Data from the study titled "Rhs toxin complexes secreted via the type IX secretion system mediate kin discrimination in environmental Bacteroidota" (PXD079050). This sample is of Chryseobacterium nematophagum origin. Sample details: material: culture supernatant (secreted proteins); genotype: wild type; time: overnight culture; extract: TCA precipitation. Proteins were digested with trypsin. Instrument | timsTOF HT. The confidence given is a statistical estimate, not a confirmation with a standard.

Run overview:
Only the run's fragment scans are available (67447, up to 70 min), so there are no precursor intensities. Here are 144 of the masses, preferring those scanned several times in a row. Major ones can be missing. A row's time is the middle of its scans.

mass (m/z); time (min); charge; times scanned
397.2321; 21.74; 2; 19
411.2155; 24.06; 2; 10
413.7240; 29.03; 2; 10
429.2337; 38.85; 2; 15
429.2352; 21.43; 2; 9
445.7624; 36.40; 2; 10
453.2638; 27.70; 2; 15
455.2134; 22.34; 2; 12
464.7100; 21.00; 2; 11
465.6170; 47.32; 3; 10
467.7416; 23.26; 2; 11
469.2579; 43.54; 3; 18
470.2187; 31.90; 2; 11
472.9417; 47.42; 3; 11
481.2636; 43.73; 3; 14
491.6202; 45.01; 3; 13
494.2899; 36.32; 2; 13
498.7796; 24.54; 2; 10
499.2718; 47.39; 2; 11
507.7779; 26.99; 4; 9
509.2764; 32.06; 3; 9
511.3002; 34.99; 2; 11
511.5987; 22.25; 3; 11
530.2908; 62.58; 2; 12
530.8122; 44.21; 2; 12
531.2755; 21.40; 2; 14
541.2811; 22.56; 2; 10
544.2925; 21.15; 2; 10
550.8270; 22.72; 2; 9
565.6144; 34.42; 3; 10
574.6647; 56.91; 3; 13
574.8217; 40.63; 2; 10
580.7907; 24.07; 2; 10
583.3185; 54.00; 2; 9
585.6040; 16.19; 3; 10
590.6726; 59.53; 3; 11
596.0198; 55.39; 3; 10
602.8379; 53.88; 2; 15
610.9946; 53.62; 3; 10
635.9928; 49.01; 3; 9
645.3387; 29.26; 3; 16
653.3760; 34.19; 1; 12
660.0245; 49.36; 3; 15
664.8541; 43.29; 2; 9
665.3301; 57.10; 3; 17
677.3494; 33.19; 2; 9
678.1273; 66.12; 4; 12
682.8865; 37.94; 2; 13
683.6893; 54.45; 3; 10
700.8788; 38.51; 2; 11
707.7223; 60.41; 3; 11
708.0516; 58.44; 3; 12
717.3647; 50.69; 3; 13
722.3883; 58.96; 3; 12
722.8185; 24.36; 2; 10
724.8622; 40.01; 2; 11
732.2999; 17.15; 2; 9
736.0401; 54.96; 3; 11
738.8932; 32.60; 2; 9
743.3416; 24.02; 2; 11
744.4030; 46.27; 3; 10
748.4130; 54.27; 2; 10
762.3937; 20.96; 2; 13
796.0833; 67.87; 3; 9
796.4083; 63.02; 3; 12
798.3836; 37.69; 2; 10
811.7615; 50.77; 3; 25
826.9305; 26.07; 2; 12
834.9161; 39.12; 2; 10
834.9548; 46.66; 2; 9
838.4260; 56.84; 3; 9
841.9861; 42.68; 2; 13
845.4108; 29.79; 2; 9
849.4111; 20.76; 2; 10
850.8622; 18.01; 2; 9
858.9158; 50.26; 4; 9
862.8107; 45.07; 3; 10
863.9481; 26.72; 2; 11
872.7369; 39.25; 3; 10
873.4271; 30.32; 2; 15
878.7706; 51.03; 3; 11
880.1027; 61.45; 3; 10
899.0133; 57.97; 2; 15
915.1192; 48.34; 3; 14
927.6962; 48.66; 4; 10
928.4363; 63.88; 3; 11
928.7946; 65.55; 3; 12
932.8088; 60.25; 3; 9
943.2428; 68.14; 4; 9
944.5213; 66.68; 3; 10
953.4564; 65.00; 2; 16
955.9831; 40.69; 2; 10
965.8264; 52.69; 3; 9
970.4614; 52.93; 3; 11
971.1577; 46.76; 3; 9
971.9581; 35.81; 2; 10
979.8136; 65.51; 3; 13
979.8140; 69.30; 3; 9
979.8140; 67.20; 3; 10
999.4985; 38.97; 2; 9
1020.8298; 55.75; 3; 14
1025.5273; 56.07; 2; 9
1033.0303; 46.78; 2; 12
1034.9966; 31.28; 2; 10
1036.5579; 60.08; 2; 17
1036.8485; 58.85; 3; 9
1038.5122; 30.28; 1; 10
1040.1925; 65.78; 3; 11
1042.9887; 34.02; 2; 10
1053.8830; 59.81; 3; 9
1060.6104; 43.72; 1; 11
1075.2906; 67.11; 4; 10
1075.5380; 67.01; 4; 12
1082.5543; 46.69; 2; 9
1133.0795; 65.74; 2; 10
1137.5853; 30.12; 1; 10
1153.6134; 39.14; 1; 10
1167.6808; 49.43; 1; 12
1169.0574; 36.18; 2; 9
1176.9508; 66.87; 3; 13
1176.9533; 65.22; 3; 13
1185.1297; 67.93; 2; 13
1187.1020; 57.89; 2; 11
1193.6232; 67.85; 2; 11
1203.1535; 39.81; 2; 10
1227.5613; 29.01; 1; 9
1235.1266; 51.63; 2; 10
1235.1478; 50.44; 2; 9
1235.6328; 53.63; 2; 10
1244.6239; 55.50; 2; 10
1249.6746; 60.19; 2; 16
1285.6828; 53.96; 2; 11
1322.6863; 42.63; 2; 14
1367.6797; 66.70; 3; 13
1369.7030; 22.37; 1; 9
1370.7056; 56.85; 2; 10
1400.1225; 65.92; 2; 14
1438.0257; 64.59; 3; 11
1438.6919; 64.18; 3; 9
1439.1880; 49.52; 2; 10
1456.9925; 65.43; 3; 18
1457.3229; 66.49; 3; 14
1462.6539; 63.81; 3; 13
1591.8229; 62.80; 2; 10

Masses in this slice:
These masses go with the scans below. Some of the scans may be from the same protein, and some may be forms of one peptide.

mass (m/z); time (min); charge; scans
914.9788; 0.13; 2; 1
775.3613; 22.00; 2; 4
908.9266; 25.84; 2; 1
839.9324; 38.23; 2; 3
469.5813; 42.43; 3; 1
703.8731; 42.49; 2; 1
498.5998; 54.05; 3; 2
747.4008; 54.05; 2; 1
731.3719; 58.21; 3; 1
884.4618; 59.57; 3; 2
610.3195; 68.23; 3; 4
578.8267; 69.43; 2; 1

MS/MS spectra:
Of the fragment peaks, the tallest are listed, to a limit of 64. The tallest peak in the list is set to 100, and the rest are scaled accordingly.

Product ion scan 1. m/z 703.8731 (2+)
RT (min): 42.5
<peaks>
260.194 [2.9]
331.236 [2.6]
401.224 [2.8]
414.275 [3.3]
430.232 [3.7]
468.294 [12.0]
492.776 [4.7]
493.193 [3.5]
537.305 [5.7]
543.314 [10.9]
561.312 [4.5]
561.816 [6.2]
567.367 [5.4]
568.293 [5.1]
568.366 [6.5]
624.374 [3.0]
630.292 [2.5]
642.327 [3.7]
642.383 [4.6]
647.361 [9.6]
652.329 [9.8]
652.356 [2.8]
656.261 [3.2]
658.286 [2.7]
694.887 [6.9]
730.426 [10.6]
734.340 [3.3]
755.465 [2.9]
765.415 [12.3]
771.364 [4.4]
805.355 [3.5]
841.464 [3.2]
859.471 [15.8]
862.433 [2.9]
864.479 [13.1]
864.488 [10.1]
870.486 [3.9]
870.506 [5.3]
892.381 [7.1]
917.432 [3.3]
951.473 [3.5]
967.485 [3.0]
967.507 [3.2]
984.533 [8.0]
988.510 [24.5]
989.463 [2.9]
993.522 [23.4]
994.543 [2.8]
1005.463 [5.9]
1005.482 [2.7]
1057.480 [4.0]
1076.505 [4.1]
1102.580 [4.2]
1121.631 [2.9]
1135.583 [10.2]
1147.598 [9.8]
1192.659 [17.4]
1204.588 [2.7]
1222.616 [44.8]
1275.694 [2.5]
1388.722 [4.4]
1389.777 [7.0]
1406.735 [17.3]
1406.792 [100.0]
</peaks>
Explained peaks: 331.236 [y3] | 468.294 [y4] | 567.367 [y5] | 730.426 [y6] | 859.471 [y7] | 430.232 [y7++] | 988.510 [y8] | 1135.583 [y9] | 568.293 [y9++] | 1222.616 [y10] | 1076.505 [b9] | 841.464 [y7-H2O] | 1204.588 [y10-H2O] | 401.224 [b4-H2O] | 1406.735 [prec] | 493.193 [internal SFEE]
Proposed sequence: AISFEEYVHIAK
ID confidence: near certain
Source protein: Thioredoxin family protein (D1632_16630, A0A3M7L880)
Likely interfering peptide: LTAKEVIDNYLK, 2+, precursor 703.90. Ions: 414.275 [b4] | 537.305 [y4] | 543.314 [b5] | 642.383 [b6] | 652.329 [y5] | 755.465 [b7] | 765.415 [y6] | 864.488 [y7] | 984.533 [b9] | 993.522 [y8] | 1121.631 [y9] | 1147.598 [b10] | 1192.659 [y10]

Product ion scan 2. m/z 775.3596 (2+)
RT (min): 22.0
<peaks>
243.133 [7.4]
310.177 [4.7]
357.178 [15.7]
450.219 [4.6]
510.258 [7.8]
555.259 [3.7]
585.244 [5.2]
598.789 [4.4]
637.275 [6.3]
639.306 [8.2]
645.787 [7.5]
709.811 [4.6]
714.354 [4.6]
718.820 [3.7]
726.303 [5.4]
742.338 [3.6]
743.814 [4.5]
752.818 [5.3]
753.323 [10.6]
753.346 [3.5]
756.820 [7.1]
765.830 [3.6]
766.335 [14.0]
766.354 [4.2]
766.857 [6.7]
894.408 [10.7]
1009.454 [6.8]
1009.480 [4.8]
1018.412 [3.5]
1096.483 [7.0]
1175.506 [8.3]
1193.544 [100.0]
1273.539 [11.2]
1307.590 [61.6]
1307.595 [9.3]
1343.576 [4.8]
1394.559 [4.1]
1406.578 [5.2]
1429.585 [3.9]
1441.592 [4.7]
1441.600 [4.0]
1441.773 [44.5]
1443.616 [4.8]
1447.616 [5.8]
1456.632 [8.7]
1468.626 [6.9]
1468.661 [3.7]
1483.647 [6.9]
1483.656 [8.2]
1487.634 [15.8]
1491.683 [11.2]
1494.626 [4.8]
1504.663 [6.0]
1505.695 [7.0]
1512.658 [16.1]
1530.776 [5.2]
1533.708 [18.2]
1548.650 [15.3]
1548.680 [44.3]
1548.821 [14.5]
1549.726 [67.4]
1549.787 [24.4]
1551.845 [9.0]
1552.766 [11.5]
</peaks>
Explained peaks: 310.177 [y2] | 510.258 [y4] | 639.306 [y5] | 1009.454 [y8] | 1096.483 [y9] | 1193.544 [y10] | 1307.590 [y11] | 718.820 [y12++] | 243.133 [b2] | 357.178 [b3] | 645.787 [y11-NH3++] | 709.811 [y12-H2O++] | 766.335 [b7-NH3] | 766.354 [prec-H2O++] | 766.857 [prec-NH3++] | 1549.726 [prec]
Proposed sequence: LENPSNQQEAEYK
ID confidence: near certain
Source protein: Thioredoxin family protein (D1632_16630, A0A3M7L880)

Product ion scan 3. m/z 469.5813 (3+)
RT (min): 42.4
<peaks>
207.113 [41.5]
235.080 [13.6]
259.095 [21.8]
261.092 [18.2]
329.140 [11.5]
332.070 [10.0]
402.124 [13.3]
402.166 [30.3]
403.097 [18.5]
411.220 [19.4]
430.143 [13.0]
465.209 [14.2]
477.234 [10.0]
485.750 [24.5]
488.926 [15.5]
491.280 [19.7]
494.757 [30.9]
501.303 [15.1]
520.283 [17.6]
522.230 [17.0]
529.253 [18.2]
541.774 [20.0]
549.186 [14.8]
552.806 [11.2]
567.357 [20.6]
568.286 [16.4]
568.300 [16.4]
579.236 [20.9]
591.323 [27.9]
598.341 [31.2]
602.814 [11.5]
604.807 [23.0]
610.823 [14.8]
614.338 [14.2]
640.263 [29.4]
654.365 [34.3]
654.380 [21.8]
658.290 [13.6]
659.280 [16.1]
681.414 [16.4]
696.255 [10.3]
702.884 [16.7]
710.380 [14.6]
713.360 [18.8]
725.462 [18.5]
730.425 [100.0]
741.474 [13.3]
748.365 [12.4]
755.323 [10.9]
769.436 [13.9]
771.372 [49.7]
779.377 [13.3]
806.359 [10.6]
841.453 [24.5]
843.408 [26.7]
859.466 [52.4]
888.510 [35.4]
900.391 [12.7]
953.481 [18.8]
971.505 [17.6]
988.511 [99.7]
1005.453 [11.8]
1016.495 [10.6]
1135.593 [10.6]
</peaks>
Same neutral mass as scan 1, at another charge and at about the same time. Shared peaks include scan 1's y5, y6, y7, y8, y9 and y9++.
Explained peaks: 567.357 [y5] | 730.425 [y6] | 859.466 [y7] | 988.511 [y8] | 494.757 [y8++] | 1135.593 [y9] | 568.300 [y9++] | 841.453 [y7-H2O] | 485.750 [y8-H2O++] | 602.814 [y10-H2O++] | 477.234 [internal ISFE]
Proposed sequence: AISFEEYVHIAK
ID confidence: very likely
Source protein: Thioredoxin family protein (D1632_16630, A0A3M7L880)

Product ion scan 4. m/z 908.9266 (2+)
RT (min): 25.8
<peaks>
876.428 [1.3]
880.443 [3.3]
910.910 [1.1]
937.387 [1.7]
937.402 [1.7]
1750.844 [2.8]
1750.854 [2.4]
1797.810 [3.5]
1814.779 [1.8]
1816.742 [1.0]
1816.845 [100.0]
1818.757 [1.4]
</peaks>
Explained peaks: 1816.845 [prec]
Proposed sequence: (pyro)-QRLENPSNQQEAEYK
ID confidence: toss-up
Source protein: Thioredoxin family protein (D1632_16630, A0A3M7L880), if the peptide is right

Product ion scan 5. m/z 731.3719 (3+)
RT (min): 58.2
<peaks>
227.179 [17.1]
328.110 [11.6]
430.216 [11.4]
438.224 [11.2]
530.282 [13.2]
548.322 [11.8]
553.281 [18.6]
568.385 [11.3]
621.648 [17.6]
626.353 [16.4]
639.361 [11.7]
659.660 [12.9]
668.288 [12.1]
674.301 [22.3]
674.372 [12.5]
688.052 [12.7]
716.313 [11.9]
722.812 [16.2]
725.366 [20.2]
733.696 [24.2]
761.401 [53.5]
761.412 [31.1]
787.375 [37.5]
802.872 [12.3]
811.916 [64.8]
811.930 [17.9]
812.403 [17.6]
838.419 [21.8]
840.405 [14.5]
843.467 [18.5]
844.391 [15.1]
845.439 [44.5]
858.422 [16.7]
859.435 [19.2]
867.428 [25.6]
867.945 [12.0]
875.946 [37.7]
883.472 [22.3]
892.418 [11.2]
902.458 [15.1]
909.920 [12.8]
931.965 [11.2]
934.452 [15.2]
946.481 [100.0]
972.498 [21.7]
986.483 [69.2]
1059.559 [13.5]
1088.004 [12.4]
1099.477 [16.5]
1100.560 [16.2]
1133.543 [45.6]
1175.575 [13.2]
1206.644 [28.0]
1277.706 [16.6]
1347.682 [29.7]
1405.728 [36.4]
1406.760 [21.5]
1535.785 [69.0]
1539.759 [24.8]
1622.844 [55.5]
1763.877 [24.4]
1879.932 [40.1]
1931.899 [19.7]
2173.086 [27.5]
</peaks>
Explained peaks: 674.372 [y6] | 845.439 [y8] | 946.481 [y9] | 1059.559 [y10] | 530.282 [y10++] | 1206.644 [y11] | 1405.728 [y13] | 674.301 [b6] | 787.375 [b7] | 858.422 [b8] | 986.483 [b9] | 1133.543 [b10] | 1347.682 [b12] | 840.405 [b8-H2O] | 909.920 [b17-NH3++] | 1931.899 [b18-NH3] | 725.366 [prec-H2O+++]
Proposed sequence: DDDKSLIAQFLTNGTESIPK
ID confidence: very likely
Source protein: Thioredoxin family protein (D1632_16630, A0A3M7L880)

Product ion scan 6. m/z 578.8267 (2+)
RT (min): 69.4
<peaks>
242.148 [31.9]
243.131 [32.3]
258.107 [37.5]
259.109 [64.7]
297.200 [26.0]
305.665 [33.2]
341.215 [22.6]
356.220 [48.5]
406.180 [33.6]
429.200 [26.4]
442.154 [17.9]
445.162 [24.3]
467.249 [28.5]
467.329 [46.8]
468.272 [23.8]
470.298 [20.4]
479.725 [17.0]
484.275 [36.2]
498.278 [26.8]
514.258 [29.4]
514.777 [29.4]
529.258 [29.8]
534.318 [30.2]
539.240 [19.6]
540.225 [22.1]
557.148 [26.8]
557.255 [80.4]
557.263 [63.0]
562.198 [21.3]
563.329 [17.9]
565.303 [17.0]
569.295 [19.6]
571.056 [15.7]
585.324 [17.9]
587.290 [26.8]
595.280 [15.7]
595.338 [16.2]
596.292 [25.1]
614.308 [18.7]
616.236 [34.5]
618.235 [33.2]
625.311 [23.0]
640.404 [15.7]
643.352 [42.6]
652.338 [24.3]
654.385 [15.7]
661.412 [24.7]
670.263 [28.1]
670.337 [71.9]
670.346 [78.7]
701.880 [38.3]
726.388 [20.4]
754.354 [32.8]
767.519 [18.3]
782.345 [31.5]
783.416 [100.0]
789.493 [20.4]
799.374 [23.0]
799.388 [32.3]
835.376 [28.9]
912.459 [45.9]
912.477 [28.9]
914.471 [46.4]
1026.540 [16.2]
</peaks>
Explained peaks: 557.255 [b5] | 670.337 [b6] | 783.416 [b7] | 912.459 [b8] | 356.220 [y3-H2O] | 539.240 [b5-H2O] | 540.225 [b5-NH3] | 652.338 [b6-H2O] | 529.258 [a5] | 484.275 [internal IQEI]
Proposed sequence: DAIQEIIELL
ID confidence: very likely
Source protein: Thioredoxin family protein (D1632_16630, A0A3M7L880)

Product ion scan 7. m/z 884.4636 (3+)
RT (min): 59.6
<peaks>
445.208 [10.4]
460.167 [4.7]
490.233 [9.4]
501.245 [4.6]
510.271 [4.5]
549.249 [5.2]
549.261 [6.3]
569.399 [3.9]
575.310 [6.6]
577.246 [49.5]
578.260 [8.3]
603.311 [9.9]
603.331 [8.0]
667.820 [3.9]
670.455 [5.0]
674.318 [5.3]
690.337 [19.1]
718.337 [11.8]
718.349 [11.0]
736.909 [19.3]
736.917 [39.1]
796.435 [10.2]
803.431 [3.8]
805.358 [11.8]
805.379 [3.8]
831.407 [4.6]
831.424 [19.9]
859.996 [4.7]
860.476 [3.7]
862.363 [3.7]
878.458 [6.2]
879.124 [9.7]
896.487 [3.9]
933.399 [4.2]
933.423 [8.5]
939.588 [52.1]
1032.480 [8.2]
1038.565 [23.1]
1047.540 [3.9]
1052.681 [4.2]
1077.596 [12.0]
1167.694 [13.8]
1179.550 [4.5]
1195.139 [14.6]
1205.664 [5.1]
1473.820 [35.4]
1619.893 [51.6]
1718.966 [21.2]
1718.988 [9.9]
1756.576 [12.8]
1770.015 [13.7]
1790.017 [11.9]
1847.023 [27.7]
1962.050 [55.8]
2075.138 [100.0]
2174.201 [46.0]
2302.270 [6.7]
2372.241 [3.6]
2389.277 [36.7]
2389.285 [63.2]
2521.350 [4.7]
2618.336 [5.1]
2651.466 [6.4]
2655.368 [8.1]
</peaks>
Explained peaks: 1077.596 [y11] | 1205.664 [y12] | 603.331 [y12++] | 736.917 [y15++] | 1619.893 [y16] | 1718.966 [y17] | 859.996 [y17++] | 1790.017 [y18] | 1847.023 [y19] | 1962.050 [y20] | 2075.138 [y21] | 2174.201 [y22] | 2302.270 [y23] | 2389.285 [y24] | 1195.139 [y24++] | 577.246 [b5] | 690.337 [b6] | 805.358 [b7] | 862.363 [b8] | 933.423 [b9] | 1032.480 [b10] | 1179.550 [b11] | 2372.241 [y24-NH3] | 460.167 [b4-H2O] | 549.249 [a5] | 878.458 [prec-H2O+++] | 510.271 [internal PGIQGG]
Proposed sequence: MMSQVLDGAVFPGIQGGPLEHVIAGK
ID confidence: very likely
Source protein: Serine hydroxymethyltransferase (glyA, A0A3M7LB75)

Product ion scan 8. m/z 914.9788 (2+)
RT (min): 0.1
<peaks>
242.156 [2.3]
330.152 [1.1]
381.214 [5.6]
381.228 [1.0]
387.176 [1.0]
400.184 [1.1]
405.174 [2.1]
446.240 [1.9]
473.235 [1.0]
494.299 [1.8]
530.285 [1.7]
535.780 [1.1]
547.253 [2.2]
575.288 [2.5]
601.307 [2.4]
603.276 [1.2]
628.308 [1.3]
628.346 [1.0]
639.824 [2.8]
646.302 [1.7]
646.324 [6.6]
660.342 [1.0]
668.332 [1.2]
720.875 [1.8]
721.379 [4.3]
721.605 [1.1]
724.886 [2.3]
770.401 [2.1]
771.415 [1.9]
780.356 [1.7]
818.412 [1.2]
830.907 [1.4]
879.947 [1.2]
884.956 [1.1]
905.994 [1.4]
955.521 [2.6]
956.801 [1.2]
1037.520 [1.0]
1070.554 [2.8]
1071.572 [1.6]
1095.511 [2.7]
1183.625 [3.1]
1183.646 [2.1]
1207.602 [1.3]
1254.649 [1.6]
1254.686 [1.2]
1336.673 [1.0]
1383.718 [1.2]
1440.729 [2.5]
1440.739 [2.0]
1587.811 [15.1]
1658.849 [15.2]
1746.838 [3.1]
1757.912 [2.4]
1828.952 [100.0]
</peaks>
Explained peaks: 381.214 [y3] | 494.299 [y4] | 770.401 [y6] | 955.521 [y8] | 1070.554 [y9] | 535.780 [y9++] | 1183.646 [y10] | 1254.686 [y11] | 1383.718 [y12] | 1440.739 [y13] | 720.875 [y13++] | 1587.811 [y14] | 1658.849 [y15] | 1757.912 [y16] | 446.240 [b5] | 575.288 [b6] | 646.324 [b7] | 530.285 [b11++] | 668.332 [b13++] | 724.886 [b14++] | 628.308 [b7-H2O] | 1828.952 [prec]
Proposed sequence: AVAFGEALDGKFEIYAK
ID confidence: near certain
Source protein: Serine hydroxymethyltransferase (glyA, A0A3M7LB75)

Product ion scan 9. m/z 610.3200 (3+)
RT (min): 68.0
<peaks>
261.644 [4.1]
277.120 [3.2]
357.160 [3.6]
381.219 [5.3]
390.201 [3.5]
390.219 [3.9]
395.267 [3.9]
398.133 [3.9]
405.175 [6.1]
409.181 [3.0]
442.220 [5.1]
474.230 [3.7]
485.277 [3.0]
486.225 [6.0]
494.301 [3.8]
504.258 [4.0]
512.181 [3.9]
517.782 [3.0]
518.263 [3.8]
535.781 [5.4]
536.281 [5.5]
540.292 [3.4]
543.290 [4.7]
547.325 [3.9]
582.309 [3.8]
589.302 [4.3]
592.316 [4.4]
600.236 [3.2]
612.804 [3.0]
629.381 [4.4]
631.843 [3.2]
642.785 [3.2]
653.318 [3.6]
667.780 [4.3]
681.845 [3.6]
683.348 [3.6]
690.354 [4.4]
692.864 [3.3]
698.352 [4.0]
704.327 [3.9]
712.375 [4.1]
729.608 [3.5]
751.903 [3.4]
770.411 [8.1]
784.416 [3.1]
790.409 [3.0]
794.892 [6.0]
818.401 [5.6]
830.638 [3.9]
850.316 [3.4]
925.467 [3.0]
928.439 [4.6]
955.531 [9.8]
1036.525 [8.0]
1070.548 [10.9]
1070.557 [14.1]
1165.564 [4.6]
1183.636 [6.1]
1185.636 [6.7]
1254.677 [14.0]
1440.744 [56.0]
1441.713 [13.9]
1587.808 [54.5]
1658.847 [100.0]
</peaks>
The same neutral mass as scan 8, in a different charge state, but 68 min later. Shared peaks include that scan's y8, y9, y9++, y10, y11, y13, y14 and y15.
Explained peaks: 381.219 [y3] | 494.301 [y4] | 770.411 [y6] | 955.531 [y8] | 1070.548 [y9] | 535.781 [y9++] | 1183.636 [y10] | 592.316 [y10++] | 1254.677 [y11] | 1440.744 [y13] | 1587.808 [y14] | 1658.847 [y15] | 277.120 [internal FE] | 390.201 [internal FEI] | 405.175 [internal AFGE] | 536.281 [y9++ 13C]
Proposed sequence: AVAFGEALDGKFEIYAK
ID confidence: near certain
Source protein: Serine hydroxymethyltransferase (glyA, A0A3M7LB75)

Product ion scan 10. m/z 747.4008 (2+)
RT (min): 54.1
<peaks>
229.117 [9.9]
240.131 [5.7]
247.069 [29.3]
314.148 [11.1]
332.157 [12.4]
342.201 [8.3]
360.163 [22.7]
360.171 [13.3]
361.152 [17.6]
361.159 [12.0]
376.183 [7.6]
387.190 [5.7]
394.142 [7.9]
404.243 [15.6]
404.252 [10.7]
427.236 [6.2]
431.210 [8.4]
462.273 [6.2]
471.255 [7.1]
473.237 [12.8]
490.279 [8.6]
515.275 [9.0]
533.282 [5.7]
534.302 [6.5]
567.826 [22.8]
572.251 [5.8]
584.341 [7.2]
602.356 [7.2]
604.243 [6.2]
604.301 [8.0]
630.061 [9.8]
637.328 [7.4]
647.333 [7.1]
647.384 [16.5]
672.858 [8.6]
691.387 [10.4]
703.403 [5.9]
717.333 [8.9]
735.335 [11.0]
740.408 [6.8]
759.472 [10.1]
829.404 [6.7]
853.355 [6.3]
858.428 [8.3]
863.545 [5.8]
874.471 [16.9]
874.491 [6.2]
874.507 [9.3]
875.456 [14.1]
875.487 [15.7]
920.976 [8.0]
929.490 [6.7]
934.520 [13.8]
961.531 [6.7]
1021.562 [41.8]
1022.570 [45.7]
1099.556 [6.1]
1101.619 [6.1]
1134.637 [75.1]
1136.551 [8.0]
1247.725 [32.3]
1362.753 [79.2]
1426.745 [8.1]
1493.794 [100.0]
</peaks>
Explained peaks: 404.252 [y3] | 533.282 [y4] | 759.472 [y6] | 874.491 [y7] | 1021.562 [y8] | 1134.637 [y9] | 567.826 [y9++] | 1247.725 [y10] | 1362.753 [y11] | 360.163 [b3] | 473.237 [b4] | 735.335 [b6] | 515.275 [y4-H2O] | 717.333 [b6-H2O] | 332.157 [a3] | 1493.794 [prec] | 342.201 [internal DII] | 387.190 [internal EKE] | 1022.570 [y8 13C]
Proposed sequence: MDIIFDLIEKEK
ID confidence: near certain
Source protein: Serine hydroxymethyltransferase (glyA, A0A3M7LB75)

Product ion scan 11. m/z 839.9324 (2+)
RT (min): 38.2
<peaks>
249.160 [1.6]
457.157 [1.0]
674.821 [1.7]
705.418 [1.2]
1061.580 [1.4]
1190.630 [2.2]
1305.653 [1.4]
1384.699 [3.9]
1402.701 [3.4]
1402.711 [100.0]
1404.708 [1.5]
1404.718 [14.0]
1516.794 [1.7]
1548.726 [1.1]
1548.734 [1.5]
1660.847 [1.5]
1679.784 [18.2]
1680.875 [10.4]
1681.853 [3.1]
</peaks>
Explained peaks: 705.418 [y6] | 1061.580 [y9] | 1190.630 [y10] | 1305.653 [y11] | 1402.711 [y12] | 1384.699 [y12-H2O] | 249.160 [a2] | 457.157 [internal PDED]
Proposed sequence: YIPDEDQLKELTSK
ID confidence: very likely
Source protein: Thioredoxin family protein (D1632_16630, A0A3M7L880)

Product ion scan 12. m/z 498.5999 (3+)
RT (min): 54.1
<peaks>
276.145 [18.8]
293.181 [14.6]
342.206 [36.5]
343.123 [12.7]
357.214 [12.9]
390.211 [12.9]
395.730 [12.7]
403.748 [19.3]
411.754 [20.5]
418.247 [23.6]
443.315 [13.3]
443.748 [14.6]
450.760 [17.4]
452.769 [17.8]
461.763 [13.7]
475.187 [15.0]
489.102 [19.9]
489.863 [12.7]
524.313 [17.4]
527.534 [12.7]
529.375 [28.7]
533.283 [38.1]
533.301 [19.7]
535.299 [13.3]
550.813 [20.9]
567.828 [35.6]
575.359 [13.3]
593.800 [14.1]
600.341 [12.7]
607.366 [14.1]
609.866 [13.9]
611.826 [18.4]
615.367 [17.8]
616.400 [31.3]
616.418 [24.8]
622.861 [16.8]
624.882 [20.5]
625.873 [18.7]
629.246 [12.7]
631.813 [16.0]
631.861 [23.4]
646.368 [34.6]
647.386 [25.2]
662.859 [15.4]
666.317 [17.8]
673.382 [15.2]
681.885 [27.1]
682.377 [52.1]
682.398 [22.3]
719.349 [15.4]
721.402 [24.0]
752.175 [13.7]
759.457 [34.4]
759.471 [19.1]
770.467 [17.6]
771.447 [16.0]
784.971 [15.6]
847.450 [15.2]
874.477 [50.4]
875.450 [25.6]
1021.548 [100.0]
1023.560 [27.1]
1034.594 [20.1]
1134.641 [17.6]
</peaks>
The same neutral mass as scan 10, at another charge and at about the same time. The peaks in common include scan 10's y6, y7, y8, y9 and y9++.
Explained peaks: 533.301 [y4] | 646.368 [y5] | 759.457 [y6] | 874.477 [y7] | 1021.548 [y8] | 1134.641 [y9] | 567.828 [y9++] | 681.885 [y11++] | 615.367 [y10-H2O++]
Proposed sequence: MDIIFDLIEKEK
ID confidence: near certain
Source protein: Serine hydroxymethyltransferase (glyA, A0A3M7LB75)

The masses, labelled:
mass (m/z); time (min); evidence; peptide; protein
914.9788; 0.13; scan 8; AVAFGEALDGKFEIYAK; glyA
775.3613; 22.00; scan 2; LENPSNQQEAEYK; Thioredoxin family protein (A0A3M7L880)
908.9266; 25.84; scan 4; (pyro)-QRLENPSNQQEAEYK (uncertain); Thioredoxin family protein (A0A3M7L880), if the peptide is right
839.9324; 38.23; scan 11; YIPDEDQLKELTSK; Thioredoxin family protein (A0A3M7L880)
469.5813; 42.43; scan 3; AISFEEYVHIAK; Thioredoxin family protein (A0A3M7L880)
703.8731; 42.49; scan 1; AISFEEYVHIAK; Thioredoxin family protein (A0A3M7L880)
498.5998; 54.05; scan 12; MDIIFDLIEKEK; glyA
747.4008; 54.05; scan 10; MDIIFDLIEKEK; glyA
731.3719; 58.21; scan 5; DDDKSLIAQFLTNGTESIPK; Thioredoxin family protein (A0A3M7L880)
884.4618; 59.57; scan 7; MMSQVLDGAVFPGIQGGPLEHVIAGK; glyA
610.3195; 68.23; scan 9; AVAFGEALDGKFEIYAK; glyA
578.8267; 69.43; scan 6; DAIQEIIELL; Thioredoxin family protein (A0A3M7L880)

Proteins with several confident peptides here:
- Scans 1, 2, 3, 5, 6 and 11: 5 peptides of Thioredoxin family protein (D1632_16630, A0A3M7L880). These scans cover residues 8-19, 22-34, 51-64, 104-123 and 178-187 of its 187 residues. Scan 4 may belong here too.
- Scans 7, 8, 9, 10 and 12: 3 peptides of Serine hydroxymethyltransferase (glyA, A0A3M7LB75). These scans cover residues 1-12 and 250-292 of its 421 residues.